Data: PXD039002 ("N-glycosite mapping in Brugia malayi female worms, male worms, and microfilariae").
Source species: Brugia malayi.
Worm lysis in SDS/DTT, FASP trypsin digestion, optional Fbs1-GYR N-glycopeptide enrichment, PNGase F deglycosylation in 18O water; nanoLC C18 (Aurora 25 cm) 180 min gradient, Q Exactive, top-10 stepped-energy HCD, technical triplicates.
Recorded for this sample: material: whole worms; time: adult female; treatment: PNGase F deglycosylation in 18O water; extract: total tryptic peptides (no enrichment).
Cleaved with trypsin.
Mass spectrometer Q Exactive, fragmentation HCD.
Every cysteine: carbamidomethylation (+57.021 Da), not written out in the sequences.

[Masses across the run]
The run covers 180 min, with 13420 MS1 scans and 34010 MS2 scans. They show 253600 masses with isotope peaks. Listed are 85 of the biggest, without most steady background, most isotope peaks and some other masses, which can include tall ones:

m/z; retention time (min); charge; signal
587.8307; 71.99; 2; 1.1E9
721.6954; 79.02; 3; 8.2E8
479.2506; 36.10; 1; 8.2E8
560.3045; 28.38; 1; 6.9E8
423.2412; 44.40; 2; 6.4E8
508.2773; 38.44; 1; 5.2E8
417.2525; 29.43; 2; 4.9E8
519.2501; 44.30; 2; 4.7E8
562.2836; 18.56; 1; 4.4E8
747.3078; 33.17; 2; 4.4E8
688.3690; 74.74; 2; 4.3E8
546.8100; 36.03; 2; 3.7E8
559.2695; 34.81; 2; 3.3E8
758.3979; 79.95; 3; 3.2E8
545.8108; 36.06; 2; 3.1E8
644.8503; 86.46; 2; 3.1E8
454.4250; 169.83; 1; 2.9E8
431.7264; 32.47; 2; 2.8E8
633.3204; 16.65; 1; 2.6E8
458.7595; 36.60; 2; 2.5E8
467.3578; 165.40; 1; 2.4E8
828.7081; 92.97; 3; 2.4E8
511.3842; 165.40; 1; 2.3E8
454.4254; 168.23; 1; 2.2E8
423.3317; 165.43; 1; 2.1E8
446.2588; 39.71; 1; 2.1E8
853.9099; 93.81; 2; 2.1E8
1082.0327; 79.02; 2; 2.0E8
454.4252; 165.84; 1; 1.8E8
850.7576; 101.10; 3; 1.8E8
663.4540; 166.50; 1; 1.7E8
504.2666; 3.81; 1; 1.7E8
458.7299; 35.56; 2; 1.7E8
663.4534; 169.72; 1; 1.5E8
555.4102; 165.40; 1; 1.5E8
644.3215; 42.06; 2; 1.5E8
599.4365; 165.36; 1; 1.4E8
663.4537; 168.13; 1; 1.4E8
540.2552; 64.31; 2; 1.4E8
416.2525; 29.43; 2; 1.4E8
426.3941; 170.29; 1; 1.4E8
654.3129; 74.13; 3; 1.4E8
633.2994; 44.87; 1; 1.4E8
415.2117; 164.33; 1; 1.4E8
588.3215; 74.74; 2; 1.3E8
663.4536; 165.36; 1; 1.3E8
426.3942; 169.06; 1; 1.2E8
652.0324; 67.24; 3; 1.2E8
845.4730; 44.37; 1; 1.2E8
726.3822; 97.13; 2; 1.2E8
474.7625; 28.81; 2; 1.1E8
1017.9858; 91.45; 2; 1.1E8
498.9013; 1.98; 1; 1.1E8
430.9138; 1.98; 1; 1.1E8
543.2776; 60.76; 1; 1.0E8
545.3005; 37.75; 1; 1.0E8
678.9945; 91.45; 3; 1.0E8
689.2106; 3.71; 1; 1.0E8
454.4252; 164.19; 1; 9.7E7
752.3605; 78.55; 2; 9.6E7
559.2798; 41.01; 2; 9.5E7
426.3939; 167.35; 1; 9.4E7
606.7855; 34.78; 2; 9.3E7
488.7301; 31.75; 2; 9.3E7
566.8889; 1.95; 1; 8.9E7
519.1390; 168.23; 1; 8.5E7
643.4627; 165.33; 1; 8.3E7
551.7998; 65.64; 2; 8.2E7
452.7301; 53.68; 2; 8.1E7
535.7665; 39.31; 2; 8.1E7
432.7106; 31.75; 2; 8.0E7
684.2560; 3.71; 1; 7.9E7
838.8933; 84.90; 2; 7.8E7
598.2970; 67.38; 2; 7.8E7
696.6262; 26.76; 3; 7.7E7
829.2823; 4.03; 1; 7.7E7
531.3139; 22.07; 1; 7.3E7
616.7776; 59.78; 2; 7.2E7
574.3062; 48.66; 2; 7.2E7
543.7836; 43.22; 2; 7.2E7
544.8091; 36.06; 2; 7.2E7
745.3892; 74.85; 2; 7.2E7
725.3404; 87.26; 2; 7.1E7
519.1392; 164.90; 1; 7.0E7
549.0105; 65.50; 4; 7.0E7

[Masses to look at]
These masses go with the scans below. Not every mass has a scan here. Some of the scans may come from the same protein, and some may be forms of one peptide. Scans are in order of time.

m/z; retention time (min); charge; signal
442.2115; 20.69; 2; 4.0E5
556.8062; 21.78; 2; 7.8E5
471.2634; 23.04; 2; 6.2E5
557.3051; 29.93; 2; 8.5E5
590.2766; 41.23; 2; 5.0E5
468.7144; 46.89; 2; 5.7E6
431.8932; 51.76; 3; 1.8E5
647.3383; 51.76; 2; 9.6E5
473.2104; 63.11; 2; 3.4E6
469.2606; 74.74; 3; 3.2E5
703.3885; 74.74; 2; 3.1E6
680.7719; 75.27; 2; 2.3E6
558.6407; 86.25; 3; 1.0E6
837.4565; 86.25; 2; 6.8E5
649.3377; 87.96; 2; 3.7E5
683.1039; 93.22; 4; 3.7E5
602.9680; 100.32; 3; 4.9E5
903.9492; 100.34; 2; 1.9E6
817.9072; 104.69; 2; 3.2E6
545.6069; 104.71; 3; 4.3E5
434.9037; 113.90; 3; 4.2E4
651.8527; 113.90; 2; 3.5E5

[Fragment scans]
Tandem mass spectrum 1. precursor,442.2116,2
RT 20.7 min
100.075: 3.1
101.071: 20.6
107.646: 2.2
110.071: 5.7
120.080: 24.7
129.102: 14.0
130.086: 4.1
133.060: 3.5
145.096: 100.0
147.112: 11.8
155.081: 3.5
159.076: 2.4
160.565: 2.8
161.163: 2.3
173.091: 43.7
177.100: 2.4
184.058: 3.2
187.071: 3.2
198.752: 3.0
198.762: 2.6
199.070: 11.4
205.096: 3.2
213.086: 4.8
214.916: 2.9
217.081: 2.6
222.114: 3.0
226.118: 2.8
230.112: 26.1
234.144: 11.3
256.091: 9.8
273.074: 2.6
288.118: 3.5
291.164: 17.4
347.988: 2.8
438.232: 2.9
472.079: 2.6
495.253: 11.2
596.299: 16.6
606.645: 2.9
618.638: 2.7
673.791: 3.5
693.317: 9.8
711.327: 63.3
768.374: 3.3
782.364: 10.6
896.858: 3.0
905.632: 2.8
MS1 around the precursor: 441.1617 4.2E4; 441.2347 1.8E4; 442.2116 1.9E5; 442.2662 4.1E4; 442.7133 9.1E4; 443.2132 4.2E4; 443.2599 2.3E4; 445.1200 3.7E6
What it could be:
* TADTGFGSK - 99%
From: Bm14055, isoform a (Bm14055, A0A1P6BMC5)
Interpreted peaks:
a2: 145.096
y7: 711.327
b2: 173.091
Imm-F: 120.080
y3: 291.164
y6: 596.299
y1-18: 129.102
y1: 147.112
int. DT-18: 199.070
y2: 234.144
y5: 495.253
y8: 782.364
y7-18: 693.317
y1-17: 130.086
b2-18: 155.081
b3: 288.118
int. AD: 187.071
int. GF: 205.096
y4: 438.232
int. DT: 217.081
int. GF-28: 177.100
int. TG: 159.076

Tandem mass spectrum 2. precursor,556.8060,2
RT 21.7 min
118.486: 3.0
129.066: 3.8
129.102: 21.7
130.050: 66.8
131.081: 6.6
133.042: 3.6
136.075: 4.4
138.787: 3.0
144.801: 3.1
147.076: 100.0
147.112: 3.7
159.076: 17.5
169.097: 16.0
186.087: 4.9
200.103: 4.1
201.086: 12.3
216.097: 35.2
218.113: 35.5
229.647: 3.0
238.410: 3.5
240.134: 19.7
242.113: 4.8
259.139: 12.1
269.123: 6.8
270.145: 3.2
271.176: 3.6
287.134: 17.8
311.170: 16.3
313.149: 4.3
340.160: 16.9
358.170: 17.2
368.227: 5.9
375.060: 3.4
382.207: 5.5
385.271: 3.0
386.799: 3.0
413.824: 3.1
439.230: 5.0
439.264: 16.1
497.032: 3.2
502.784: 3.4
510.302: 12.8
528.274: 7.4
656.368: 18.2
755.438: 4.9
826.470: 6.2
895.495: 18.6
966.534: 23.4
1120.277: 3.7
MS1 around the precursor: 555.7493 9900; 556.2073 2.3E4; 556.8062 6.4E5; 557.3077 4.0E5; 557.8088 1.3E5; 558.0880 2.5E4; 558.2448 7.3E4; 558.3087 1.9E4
What it could be:
* TGGAAVKPAAAAQ - 99%
From: Bm5273 (Bm5273, A0A0I9R321)
Interpreted peaks:
y1: 147.076
y1-17: 130.050
y2: 218.113
b3: 216.097
b12: 966.534
int. PAA: 240.134
b11: 895.495
y7: 656.368
b4: 287.134
b2: 159.076
b5: 358.170
b5-18: 340.160
int. PAAA: 311.170
int. PA: 169.097
y2-17: 201.086
a4: 259.139
y6: 528.274
b4-18: 269.123
a2: 131.081
y9: 826.470
int. KPAA: 368.227
int. PAAAA: 382.207
b6-18: 439.230
int. GGA: 186.087
y8: 755.438
y2-18: 200.103
y1-18: 129.066

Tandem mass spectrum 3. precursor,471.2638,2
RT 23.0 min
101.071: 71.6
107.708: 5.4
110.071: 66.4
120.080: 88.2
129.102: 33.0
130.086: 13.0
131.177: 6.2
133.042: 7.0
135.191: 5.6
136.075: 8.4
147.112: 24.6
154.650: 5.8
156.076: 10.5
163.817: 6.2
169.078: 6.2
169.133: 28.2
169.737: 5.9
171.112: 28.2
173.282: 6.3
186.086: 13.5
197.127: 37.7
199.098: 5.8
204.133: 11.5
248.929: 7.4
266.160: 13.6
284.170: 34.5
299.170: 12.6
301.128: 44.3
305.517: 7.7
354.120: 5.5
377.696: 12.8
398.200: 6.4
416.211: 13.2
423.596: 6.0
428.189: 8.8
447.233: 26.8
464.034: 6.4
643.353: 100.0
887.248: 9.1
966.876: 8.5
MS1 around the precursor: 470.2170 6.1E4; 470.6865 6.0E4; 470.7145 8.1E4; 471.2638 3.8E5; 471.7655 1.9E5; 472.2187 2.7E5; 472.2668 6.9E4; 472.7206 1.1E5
What it could be:
* IGQPVYHK - 98%
From: Bm5273 (Bm5273, A0A0I9R321)
Interpreted peaks:
y5: 643.353
Imm-Q: 101.071
Imm-H: 110.071
y2: 284.170
y1-18: 129.102
b2: 171.112
y3: 447.233
y1: 147.112
y2-18: 266.160
y1-17: 130.086
y6-17^2: 377.696
b3: 299.170
Imm-Y: 136.075

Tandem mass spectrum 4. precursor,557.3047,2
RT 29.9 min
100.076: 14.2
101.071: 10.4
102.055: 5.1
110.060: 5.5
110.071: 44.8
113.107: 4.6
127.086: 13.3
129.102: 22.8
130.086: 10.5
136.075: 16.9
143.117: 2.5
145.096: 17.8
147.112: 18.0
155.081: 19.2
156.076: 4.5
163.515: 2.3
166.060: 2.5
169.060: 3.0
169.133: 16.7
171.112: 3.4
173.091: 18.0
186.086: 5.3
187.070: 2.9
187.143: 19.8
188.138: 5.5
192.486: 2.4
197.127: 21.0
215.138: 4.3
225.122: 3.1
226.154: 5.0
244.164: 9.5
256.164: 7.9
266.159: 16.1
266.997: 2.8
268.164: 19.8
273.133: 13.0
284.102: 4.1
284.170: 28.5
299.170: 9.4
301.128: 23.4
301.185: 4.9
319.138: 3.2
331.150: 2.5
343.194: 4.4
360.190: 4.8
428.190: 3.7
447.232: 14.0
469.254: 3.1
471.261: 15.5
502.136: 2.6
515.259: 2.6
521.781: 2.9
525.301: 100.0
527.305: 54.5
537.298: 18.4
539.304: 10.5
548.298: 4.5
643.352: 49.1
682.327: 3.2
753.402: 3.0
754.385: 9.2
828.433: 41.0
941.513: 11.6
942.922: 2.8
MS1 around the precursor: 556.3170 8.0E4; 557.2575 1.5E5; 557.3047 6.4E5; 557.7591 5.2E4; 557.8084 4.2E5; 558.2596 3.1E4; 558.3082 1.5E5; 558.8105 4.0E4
Against scan 3, this peptide measures about 172.08 Da heavier. Shared peaks include scan 3's y1, y2, y3 and y5. Moved by the same mass: scan 3's b2 to 343.194 (b4 here).
What it could be:
* ATIGQPVYHK - 99%
From: Bm5273 (Bm5273, A0A0I9R321)
Interpreted peaks:
y5: 643.352
Imm-H: 110.071
y7: 828.433
y2: 284.170
int. YH: 301.128
y1-18: 129.102
int. PV: 197.127
int. TI-28: 187.143
b3-18: 268.164
b2-18: 155.081
b2: 173.091
y1: 147.112
a2: 145.096
Imm-Y: 136.075
int. PV-28: 169.133
y2-18: 266.159
y3: 447.232
int. YH-28: 273.133
y8: 941.513
y1-17: 130.086
Imm-Q: 101.071
int. IGQ: 299.170
y6-17: 754.385
int. GQ: 186.086
int. PVY: 360.190
parent-18^2: 548.298
b4: 343.194
int. TI: 215.138
int. IG: 171.112
y9^2: 521.781
int. IG-28: 143.117

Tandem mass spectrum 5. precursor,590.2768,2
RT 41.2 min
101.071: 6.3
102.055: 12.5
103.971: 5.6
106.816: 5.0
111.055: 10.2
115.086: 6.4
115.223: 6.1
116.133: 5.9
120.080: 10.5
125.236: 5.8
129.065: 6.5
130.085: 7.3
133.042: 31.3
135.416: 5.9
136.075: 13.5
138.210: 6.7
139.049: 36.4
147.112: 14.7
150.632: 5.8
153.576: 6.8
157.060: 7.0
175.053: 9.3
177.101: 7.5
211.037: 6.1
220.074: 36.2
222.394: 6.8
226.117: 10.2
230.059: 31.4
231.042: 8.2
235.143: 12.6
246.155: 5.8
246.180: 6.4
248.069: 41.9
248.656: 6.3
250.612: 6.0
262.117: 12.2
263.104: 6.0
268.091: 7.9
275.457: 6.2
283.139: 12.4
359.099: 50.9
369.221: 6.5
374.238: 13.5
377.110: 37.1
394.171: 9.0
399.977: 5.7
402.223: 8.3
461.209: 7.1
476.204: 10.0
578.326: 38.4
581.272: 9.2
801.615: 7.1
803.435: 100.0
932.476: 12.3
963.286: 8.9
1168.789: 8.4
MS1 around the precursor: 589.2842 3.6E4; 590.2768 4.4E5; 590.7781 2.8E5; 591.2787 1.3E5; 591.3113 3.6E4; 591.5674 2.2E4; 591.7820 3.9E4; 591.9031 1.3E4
What it could be:
* CSEPQGFGAVK - 99%
From: Bm5273 (Bm5273, A0A0I9R321)
Interpreted peaks:
y8: 803.435
b3-18: 359.099
b2: 248.069
y6: 578.326
b3: 377.110
a2: 220.074
b2-18: 230.059
a1: 133.042
y1: 147.112
y4: 374.238
Imm-E: 102.055
int. PQG: 283.139
y9: 932.476
int. GFG: 262.117
Imm-F: 120.080
int. PQ: 226.117
parent-18^2: 581.272
y8^2: 402.223
y1-17: 130.085
int. GA: 129.065
y2: 246.180
Imm-Q: 101.071

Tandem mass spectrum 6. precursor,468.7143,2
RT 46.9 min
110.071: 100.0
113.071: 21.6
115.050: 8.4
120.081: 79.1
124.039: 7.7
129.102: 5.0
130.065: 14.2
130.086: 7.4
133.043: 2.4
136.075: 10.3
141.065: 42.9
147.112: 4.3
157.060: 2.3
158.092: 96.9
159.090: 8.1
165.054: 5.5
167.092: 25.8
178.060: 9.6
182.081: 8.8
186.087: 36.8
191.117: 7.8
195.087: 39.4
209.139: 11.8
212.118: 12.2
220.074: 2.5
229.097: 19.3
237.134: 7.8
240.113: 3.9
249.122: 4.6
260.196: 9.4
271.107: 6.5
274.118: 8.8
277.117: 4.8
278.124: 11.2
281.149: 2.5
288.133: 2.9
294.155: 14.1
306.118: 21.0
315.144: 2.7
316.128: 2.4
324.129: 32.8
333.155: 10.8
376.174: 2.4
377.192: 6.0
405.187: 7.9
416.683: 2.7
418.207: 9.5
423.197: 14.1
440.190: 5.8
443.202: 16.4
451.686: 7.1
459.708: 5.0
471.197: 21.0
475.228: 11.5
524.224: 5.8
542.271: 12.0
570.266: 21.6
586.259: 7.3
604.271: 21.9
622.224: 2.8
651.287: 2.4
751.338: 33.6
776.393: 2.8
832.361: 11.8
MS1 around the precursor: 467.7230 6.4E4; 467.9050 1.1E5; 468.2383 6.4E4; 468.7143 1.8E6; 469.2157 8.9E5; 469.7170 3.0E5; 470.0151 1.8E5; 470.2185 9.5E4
What it could be:
* NAFEGHVY - 99%
From: Bm5273 (Bm5273, A0A0I9R321)
Interpreted peaks:
Imm-H: 110.071
a2: 158.092
Imm-F: 120.081
int. GH: 195.087
b2: 186.087
y6: 751.338
int. EGH: 324.129
int. GH-28: 167.092
y5: 604.271
int. EGH-18: 306.118
int. FEGH: 471.197
int. GHV: 294.155
int. EGHV: 423.197
int. HV-28: 209.139
y4: 475.228
b3: 333.155
Imm-Y: 136.075
y3: 418.207
y1: 182.081
int. HV: 237.134
y5-18: 586.259
parent-18^2: 459.708
int. FE: 277.117
int. FE-28: 249.122
b3-18: 315.144
y2: 281.149
y6^2: 376.174
b3-17: 316.128

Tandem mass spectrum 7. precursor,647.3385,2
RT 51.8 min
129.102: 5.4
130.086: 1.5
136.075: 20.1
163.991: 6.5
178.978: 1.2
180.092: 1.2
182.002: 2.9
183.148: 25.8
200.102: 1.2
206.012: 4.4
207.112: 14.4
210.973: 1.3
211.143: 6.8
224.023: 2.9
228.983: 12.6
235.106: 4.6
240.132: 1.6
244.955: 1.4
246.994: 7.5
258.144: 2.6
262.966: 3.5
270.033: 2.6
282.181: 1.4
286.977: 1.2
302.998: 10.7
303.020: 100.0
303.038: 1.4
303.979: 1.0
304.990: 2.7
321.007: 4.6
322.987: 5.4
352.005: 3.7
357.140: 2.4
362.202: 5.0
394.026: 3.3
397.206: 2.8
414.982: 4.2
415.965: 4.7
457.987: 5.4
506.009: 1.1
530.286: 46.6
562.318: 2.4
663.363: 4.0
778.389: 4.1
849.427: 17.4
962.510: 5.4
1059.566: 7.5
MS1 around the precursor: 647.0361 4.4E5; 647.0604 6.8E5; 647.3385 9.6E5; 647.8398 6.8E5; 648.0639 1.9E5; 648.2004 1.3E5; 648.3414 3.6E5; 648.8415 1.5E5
What it could be:
* AYPIADTSLSQK - 99%
From: Bm14055, isoform a (Bm14055, A0A1P6BMC5)
Interpreted peaks:
y10^2: 530.286
Imm-Y: 136.075
y8: 849.427
a2: 207.112
y10: 1059.566
y9: 962.510
y1-18: 129.102
y3: 362.202
b2: 235.106
y7: 778.389
y6: 663.363
int. PIAD: 397.206
y2-17: 258.144
y5: 562.318
y1-17: 130.086
int. PIA: 282.181

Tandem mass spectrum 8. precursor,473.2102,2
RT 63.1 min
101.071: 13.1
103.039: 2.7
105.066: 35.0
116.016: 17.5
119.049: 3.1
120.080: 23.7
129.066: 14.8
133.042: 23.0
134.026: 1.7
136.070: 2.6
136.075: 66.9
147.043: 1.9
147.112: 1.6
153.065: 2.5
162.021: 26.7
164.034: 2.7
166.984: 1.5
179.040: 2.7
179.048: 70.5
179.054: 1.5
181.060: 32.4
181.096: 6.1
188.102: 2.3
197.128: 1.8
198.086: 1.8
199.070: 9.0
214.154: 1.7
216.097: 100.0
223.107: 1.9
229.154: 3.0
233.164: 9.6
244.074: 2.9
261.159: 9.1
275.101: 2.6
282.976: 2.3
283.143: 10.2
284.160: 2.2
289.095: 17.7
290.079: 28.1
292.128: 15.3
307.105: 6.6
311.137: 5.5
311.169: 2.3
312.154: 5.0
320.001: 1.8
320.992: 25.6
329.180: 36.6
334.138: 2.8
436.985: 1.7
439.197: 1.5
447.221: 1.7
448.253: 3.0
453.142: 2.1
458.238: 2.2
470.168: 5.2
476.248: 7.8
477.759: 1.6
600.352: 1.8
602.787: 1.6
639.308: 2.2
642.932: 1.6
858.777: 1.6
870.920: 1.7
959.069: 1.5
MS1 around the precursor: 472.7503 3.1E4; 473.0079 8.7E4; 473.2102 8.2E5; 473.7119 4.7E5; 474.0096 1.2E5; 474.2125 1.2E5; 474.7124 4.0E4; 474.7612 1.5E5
What it could be:
* SQLFYQC - 98%
From: Bm5273 (Bm5273, A0A0I9R321)
Interpreted peaks:
b2: 216.097
y1: 179.048
Imm-Y: 136.075
b3: 329.180
y2-17: 290.079
Imm-F: 120.080
Imm-C(cam): 133.042
y2-18: 289.095
int. YQ: 292.128
Imm-Q: 101.071
int. FY-28: 283.143
int. LF-28: 233.164
int. LF: 261.159
b2-17: 199.070
b4: 476.248
y2: 307.105
int. FY: 311.137
y3: 470.168
b3-17: 312.154
a4: 448.253
b3-18: 311.169
a2: 188.102
b4-18: 458.238
b5: 639.308
y3-17: 453.142
b2-18: 198.086
int. FYQ: 439.197

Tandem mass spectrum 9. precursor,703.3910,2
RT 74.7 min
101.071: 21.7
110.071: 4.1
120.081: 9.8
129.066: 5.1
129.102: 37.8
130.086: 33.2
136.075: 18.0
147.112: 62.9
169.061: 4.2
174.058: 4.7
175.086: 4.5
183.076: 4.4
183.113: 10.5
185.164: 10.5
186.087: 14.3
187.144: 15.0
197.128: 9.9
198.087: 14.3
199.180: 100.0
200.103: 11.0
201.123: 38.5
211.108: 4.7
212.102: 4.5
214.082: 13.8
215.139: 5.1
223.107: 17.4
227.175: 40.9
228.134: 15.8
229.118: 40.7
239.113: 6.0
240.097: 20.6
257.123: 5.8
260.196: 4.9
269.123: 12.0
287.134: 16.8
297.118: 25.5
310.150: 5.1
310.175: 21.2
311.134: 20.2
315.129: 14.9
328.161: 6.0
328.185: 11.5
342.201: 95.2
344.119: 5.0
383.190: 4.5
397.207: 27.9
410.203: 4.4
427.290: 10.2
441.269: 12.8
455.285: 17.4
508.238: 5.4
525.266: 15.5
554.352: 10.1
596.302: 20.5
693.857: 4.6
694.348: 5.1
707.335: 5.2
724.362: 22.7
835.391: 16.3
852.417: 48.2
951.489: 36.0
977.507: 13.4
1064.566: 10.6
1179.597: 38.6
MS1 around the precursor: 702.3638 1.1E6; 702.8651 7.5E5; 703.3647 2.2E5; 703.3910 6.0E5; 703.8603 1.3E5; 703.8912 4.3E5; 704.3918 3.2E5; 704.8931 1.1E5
What it could be:
* LLDLVQQAQSYK - 99%
From: Bm14055, isoform a (Bm14055, A0A1P6BMC5)
Interpreted peaks:
a2: 199.180
b3: 342.201
y1: 147.112
y7: 852.417
b2: 227.175
int. LD: 229.118
y10: 1179.597
int. LD-28: 201.123
y1-18: 129.102
y8: 951.489
y1-17: 130.086
y3: 397.207
y6: 724.362
Imm-Q: 101.071
y2: 310.175
y5: 596.302
Imm-Y: 136.075
b4: 455.285
int. AQS: 287.134
y7-17: 835.391
int. VQ: 228.134
y4: 525.266
int. LDLV: 441.269
int. AQS-18: 269.123
int. DLV: 328.185
int. QA: 200.103
y9: 1064.566
a4: 427.290
b5: 554.352
int. QQA: 328.161
int. QQ: 257.123
y4-17: 508.238
y6-17: 707.335

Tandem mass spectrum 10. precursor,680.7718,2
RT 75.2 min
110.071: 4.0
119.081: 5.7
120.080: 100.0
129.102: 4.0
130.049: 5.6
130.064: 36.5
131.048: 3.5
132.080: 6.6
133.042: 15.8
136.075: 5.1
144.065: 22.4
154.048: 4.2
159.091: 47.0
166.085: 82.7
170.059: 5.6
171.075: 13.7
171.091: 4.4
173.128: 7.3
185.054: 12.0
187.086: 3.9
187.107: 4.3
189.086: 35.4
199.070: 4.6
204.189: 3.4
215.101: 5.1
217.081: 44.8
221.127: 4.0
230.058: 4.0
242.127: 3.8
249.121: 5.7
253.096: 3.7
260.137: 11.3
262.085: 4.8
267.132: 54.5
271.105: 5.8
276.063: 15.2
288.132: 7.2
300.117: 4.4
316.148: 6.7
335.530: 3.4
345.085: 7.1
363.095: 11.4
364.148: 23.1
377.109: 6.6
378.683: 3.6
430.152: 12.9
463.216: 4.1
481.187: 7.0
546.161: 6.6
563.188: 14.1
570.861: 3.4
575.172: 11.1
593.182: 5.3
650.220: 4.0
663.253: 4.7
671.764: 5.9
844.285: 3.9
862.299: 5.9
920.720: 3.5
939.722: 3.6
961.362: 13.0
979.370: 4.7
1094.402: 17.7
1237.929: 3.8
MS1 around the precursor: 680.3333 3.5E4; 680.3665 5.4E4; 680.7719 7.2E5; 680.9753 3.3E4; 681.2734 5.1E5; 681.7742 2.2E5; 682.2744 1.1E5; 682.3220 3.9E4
What it could be:
* WTCDSETVDTF - 99%
From: Bm5273 (Bm5273, A0A0I9R321)
Interpreted peaks:
Imm-F: 120.080
y1: 166.085
y2: 267.132
Imm-W: 159.091
int. SE: 217.081
int. SE-28: 189.086
y3-18: 364.148
b9: 1094.402
Imm-C(cam): 133.042
int. CD: 276.063
b4: 563.188
b8-18: 961.362
b3-18: 430.152
int. CDS: 363.095
a2: 260.137
b2: 288.132
int. CDS-18: 345.085
int. TVD: 316.148
int. TCD: 377.109
parent-18^2: 671.764
b7-18: 862.299
y2-18: 249.121
int. VD: 215.101
int. TC: 262.085
b8: 979.370
int. SE-18: 199.070
int. VD-28: 187.107
y4-18: 463.216
b5: 650.220

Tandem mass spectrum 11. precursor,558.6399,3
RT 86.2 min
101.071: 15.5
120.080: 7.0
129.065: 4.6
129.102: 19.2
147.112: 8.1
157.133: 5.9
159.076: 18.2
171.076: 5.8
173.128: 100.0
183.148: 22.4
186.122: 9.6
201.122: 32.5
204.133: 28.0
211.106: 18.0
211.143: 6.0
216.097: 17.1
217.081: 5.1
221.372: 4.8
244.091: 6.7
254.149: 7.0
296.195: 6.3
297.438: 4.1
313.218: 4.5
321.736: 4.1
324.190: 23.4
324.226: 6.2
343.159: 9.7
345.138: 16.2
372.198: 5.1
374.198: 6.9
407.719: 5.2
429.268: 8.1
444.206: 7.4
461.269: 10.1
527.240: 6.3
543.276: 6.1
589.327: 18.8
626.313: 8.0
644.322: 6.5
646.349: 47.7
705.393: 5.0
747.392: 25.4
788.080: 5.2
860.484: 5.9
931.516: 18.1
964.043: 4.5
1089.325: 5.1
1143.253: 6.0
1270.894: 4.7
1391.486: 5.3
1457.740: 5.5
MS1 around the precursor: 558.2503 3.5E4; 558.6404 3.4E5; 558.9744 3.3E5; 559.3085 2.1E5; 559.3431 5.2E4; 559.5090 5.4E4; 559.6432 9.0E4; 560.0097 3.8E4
What it could be:
* SITDQVVAITGGASGIGK - 99%
From: Bm7726 (Bm7726, A0A0H5RZC7)
Interpreted peaks:
a2: 173.128
y8: 646.349
b2: 201.122
y2: 204.133
y9: 747.392
y1-18: 129.102
y7: 589.327
int. TG: 159.076
y11: 931.516
int. TGG: 216.097
int. TDQ: 345.138
Imm-Q: 101.071
y5: 461.269
int. DQV: 343.159
y2-18: 186.122
y1: 147.112
b6-18: 626.313
int. TDQV: 444.206
y9^2: 374.198
int. DQ: 244.091
b6: 644.322
b5-18: 527.240
y10: 860.484
int. TD: 217.081
int. GA: 129.065

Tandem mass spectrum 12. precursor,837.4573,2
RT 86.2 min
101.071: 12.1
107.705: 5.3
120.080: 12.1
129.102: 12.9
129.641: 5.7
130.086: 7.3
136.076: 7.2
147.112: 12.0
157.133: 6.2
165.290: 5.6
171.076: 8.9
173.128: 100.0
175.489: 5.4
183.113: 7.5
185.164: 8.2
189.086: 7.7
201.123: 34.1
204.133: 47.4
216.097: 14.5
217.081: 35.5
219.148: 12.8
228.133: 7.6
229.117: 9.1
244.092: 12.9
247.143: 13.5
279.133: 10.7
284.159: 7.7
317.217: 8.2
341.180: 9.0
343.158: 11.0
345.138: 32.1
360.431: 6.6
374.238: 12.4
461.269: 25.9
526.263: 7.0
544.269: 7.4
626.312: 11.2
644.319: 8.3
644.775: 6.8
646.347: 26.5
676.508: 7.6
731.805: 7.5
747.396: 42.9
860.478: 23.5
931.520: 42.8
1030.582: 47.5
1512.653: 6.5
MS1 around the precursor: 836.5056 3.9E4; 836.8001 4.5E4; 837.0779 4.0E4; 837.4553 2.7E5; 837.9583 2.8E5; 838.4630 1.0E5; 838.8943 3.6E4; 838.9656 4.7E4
The same neutral mass as scan 11, in a different charge state and at about the same time. Shared peaks include scan 11's b6, y1, y2, y5, y8, y9, y10 and y11.
What it could be:
* SITDQVVAITGGASGIGK - 99%
From: Bm7726 (Bm7726, A0A0H5RZC7)
Interpreted peaks:
a2: 173.128
y12: 1030.582
y2: 204.133
y9: 747.396
y11: 931.520
int. TD: 217.081
b2: 201.123
int. TDQ: 345.138
y8: 646.347
y5: 461.269
y10: 860.478
int. TGG: 216.097
y1-18: 129.102
int. DQ: 244.092
y4: 374.238
Imm-Q: 101.071
y1: 147.112
b6-18: 626.312
int. DQV: 343.158
b6: 644.319
y3: 317.217
int. TD-28: 189.086
b3-18: 284.159
int. QV: 228.133
b2-18: 183.113
y1-17: 130.086

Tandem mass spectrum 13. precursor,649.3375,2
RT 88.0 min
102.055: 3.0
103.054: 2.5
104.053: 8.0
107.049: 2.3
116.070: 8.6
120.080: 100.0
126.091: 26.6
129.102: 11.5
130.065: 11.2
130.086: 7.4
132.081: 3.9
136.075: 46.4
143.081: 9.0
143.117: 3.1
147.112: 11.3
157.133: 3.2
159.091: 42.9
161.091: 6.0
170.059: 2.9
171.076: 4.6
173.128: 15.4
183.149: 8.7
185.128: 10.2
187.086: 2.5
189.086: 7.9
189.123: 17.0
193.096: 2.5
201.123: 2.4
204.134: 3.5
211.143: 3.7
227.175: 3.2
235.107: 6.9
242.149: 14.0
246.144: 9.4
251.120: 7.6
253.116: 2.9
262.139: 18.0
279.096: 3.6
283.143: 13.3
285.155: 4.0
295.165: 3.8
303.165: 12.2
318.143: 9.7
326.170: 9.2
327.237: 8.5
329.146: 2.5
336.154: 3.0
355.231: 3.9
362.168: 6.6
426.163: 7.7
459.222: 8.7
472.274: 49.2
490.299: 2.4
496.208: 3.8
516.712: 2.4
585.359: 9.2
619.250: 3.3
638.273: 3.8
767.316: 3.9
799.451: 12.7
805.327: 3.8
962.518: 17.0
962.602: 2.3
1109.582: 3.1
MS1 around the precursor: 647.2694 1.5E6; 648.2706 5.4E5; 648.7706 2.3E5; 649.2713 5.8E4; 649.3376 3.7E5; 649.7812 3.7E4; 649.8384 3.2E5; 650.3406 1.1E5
What it could be:
* STFYDVIPLDK - 99%
From: Bm7726 (Bm7726, A0A0H5RZC7)
Interpreted peaks:
Imm-F: 120.080
y4: 472.274
Imm-Y: 136.075
y2: 262.139
y8: 962.518
y7: 799.451
y1-18: 129.102
y1: 147.112
b3-18: 318.143
y5: 585.359
int. PLD: 326.170
int. IP-28: 183.149
b2: 189.086
int. FYD: 426.163
y1-17: 130.086
a2: 161.091
b2-18: 171.076
int. IP: 211.143
int. YD: 279.096
y9: 1109.582
b3: 336.154

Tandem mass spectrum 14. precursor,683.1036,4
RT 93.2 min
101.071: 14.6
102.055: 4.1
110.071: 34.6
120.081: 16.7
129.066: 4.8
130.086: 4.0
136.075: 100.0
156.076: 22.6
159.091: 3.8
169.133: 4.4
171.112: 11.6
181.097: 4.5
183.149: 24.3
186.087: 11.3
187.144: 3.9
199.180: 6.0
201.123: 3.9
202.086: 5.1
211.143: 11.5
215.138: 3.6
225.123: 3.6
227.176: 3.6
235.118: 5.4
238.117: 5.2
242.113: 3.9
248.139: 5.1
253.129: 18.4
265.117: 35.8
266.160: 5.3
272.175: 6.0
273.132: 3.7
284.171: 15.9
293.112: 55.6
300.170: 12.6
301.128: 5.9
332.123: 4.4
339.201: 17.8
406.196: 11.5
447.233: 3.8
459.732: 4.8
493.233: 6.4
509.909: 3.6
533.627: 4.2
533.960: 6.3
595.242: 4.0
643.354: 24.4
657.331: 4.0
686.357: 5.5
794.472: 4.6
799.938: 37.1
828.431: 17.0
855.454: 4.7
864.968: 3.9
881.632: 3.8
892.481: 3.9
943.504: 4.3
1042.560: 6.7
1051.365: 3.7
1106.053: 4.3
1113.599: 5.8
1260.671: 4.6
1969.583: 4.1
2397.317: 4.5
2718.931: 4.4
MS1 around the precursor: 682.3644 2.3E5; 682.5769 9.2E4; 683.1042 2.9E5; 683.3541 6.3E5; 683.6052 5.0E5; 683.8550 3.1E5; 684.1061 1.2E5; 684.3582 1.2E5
Relative to scan 4, the neutral mass is about 1615.79 Da heavier. Recurring here: scan 4's y2, y3, y5 and y7.
What it could be:
* YEILDGGPTGQPIQFATIGQPVYHK - 99%
From: Bm5273 (Bm5273, A0A0I9R321)
Interpreted peaks:
Imm-Y: 136.075
b2: 293.112
y14^2: 799.938
a2: 265.117
Imm-H: 110.071
y5: 643.354
int. PI-28: 183.149
int. QPI: 339.201
y7: 828.431
Imm-F: 120.081
y2: 284.171
Imm-Q: 101.071
int. IG: 171.112
b3: 406.196
int. PI: 211.143
int. GQ: 186.087
y9: 1042.560
y14^3 iso1: 533.960
int. IL-28: 199.180
int. YH: 301.128
y10: 1113.599
y12-17^2: 686.357
y2-18: 266.160
y15-17^2: 855.454
y11: 1260.671
y21^2: 1106.053
y14^3: 533.627
Imm-E: 102.055
y1-17: 130.086
int. TI-28: 187.144
y16^2: 892.481
y3: 447.233
int. YH-28: 273.132
int. TI: 215.138
int. IL: 227.176

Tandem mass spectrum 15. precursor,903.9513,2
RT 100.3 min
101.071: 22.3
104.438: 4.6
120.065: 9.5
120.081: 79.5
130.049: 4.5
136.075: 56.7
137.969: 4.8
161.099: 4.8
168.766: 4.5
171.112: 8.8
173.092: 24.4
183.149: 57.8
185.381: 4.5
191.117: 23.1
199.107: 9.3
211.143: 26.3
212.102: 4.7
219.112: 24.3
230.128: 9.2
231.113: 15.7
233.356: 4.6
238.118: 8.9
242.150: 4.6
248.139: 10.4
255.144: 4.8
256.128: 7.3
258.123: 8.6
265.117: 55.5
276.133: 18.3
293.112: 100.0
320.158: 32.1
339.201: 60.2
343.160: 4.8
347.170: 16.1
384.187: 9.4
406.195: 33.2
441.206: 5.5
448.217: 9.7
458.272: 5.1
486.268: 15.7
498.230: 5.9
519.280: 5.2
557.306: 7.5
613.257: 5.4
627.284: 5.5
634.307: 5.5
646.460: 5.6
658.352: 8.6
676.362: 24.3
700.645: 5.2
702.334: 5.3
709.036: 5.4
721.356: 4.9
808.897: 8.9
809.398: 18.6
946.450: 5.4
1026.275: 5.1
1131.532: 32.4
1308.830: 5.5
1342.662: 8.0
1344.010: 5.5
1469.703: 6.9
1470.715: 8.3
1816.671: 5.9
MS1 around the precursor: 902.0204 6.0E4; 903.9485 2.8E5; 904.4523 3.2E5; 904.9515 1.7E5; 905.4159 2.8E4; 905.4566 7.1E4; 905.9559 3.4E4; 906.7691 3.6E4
Against scan 14, this peptide measures about 922.50 Da lighter. Recurring here: that scan's b2 and b3. Moved by the same mass: scan 14's y9 to 120.065 (y1 here).
What it could be:
* YEILDGGPTGQPIQFAT - 99%
From: Bm5273 (Bm5273, A0A0I9R321)
Interpreted peaks:
b2: 293.112
Imm-F: 120.081
int. QPI: 339.201
int. PI-28: 183.149
Imm-Y: 136.075
a2: 265.117
b3: 406.195
b11: 1131.532
y3-18: 320.158
int. PI: 211.143
y2-18: 173.092
int. FA: 219.112
y6: 676.362
int. FA-28: 191.117
Imm-Q: 101.071
int. QF: 276.133
int. QFA: 347.170
int. PIQF: 486.268
int. QF-28: 248.139
y4-18: 448.217
y1: 120.065
int. PTGQ: 384.187
int. PT: 199.107
int. GPT-18: 238.118
int. PT-28: 171.112
y6-18: 658.352
int. PIQFA: 557.306
int. GPT: 256.128
b5: 634.307
b9: 946.450
b4: 519.280
int. LDGG: 343.160
int. GGP: 212.102
int. IQ: 242.150

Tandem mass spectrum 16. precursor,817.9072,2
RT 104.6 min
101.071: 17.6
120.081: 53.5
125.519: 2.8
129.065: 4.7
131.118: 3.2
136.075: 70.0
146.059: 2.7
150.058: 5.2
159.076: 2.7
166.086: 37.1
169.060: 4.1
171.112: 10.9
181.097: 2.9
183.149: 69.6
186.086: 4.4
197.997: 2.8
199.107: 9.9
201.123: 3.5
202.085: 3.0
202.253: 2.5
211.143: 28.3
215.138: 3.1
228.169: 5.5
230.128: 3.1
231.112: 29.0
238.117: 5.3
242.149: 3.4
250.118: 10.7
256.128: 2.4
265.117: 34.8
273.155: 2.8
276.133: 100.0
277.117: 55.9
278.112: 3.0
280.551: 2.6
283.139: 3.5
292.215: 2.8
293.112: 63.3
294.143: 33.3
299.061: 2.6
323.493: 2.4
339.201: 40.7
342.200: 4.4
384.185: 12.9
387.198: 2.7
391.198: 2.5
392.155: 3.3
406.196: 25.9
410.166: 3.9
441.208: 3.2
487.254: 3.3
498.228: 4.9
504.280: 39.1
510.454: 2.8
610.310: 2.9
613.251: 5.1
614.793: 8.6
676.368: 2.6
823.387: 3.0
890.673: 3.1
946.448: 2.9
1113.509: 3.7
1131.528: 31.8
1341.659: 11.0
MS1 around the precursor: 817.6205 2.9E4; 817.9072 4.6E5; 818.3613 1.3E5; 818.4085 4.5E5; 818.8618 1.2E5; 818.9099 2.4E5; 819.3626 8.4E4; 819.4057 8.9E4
Against scan 15, the neutral mass is about 172.09 Da lighter. Recurring here: scan 15's b2, b3, b9 and b11. Moved by the same mass: that scan's y6 to 504.280 (y4 here).
What it could be:
* YEILDGGPTGQPIQF - 90%
From: Bm5273 (Bm5273, A0A0I9R321)
Interpreted peaks:
y2-18: 276.133
Imm-Y: 136.075
int. PI-28: 183.149
b2: 293.112
y2-17: 277.117
Imm-F: 120.081
int. QPI: 339.201
y4: 504.280
y1: 166.086
a2: 265.117
y2: 294.143
b11: 1131.528
int. PI: 211.143
b3: 406.196
Imm-Q: 101.071
int. PTGQ: 384.185
b13: 1341.659
int. PT-28: 171.112
int. PT: 199.107
int. GPT-18: 238.117
int. ILD: 342.200
int. GQ: 186.086
b11-18: 1113.509
int. GQP: 283.139
int. IQ: 242.149
y4-17: 487.254
int. PT-18: 181.097
b9: 946.448
int. TG: 159.076
int. GPT: 256.128

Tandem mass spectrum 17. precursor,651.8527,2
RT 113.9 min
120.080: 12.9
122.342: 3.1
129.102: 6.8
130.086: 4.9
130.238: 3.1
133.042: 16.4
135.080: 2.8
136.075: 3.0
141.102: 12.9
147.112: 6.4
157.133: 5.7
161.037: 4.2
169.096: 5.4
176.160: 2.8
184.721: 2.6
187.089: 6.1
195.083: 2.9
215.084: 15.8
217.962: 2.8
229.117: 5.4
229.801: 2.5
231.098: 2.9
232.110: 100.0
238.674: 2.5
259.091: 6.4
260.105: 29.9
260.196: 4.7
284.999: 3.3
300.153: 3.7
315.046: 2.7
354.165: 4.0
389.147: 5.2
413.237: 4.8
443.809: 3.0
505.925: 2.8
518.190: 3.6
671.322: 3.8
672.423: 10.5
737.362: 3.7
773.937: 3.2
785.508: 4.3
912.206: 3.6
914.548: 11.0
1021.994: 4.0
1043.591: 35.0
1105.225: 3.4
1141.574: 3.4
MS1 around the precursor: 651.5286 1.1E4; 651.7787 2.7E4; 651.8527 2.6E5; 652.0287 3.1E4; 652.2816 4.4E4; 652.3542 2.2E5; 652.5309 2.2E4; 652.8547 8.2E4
What it could be:
* CVEEILDAILK - 99%
From: Bm7726 (Bm7726, A0A0H5RZC7)
Interpreted peaks:
a2: 232.110
y9: 1043.591
b2: 260.105
a1: 133.042
y8: 914.548
y6: 672.423
y1-18: 129.102
y1: 147.112
int. EE: 259.091
int. VE: 229.117
b3: 389.147
y1-17: 130.086
int. ILDA: 413.237
y2: 260.196
y7: 785.508
int. LDA: 300.153
b4: 518.190
int. EE-28: 231.098

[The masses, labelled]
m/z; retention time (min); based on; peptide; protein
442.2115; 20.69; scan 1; TADTGFGSK; Bm14055, isoform a (A0A1P6BMC5)
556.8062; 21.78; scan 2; TGGAAVKPAAAAQ; Bm5273 (A0A0I9R321)
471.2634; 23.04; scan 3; IGQPVYHK; Bm5273 (A0A0I9R321)
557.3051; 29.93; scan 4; ATIGQPVYHK; Bm5273 (A0A0I9R321)
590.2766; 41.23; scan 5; CSEPQGFGAVK; Bm5273 (A0A0I9R321)
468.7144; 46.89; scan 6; NAFEGHVY; Bm5273 (A0A0I9R321)
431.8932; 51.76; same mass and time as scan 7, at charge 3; AYPIADTSLSQK; Bm14055, isoform a (A0A1P6BMC5)
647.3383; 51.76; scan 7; AYPIADTSLSQK; Bm14055, isoform a (A0A1P6BMC5)
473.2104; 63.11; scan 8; SQLFYQC; Bm5273 (A0A0I9R321)
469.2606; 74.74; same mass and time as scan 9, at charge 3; LLDLVQQAQSYK; Bm14055, isoform a (A0A1P6BMC5)
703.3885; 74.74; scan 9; LLDLVQQAQSYK; Bm14055, isoform a (A0A1P6BMC5)
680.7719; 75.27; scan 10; WTCDSETVDTF; Bm5273 (A0A0I9R321)
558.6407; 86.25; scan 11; SITDQVVAITGGASGIGK; Bm7726 (A0A0H5RZC7)
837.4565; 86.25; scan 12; SITDQVVAITGGASGIGK; Bm7726 (A0A0H5RZC7)
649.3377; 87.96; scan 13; STFYDVIPLDK; Bm7726 (A0A0H5RZC7)
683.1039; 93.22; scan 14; YEILDGGPTGQPIQFATIGQPVYHK; Bm5273 (A0A0I9R321)
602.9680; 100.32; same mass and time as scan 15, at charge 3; YEILDGGPTGQPIQFAT; Bm5273 (A0A0I9R321)
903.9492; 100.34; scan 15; YEILDGGPTGQPIQFAT; Bm5273 (A0A0I9R321)
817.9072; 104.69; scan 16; YEILDGGPTGQPIQF; Bm5273 (A0A0I9R321)
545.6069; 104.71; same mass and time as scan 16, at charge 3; YEILDGGPTGQPIQF; Bm5273 (A0A0I9R321)
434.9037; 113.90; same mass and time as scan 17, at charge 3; CVEEILDAILK; Bm7726 (A0A0H5RZC7)
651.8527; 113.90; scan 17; CVEEILDAILK; Bm7726 (A0A0H5RZC7)

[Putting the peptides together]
- Scans 1, 7 and 9: 3 peptides of Bm14055, isoform a (Bm14055, A0A1P6BMC5). These scans cover residues 2-34 of its 129 residues.
- Scans 2, 3, 4, 5, 6, 8, 10, 14, 15 and 16: 10 peptides of Bm5273 (Bm5273, A0A0I9R321). These scans cover residues 45-52, 154-189, 245-251 and 269-292 of its 386 residues.
- Scans 11, 12, 13 and 17: 3 peptides of Bm7726 (Bm7726, A0A0H5RZC7). These scans cover residues 39-56 and 244-265 of its 319 residues.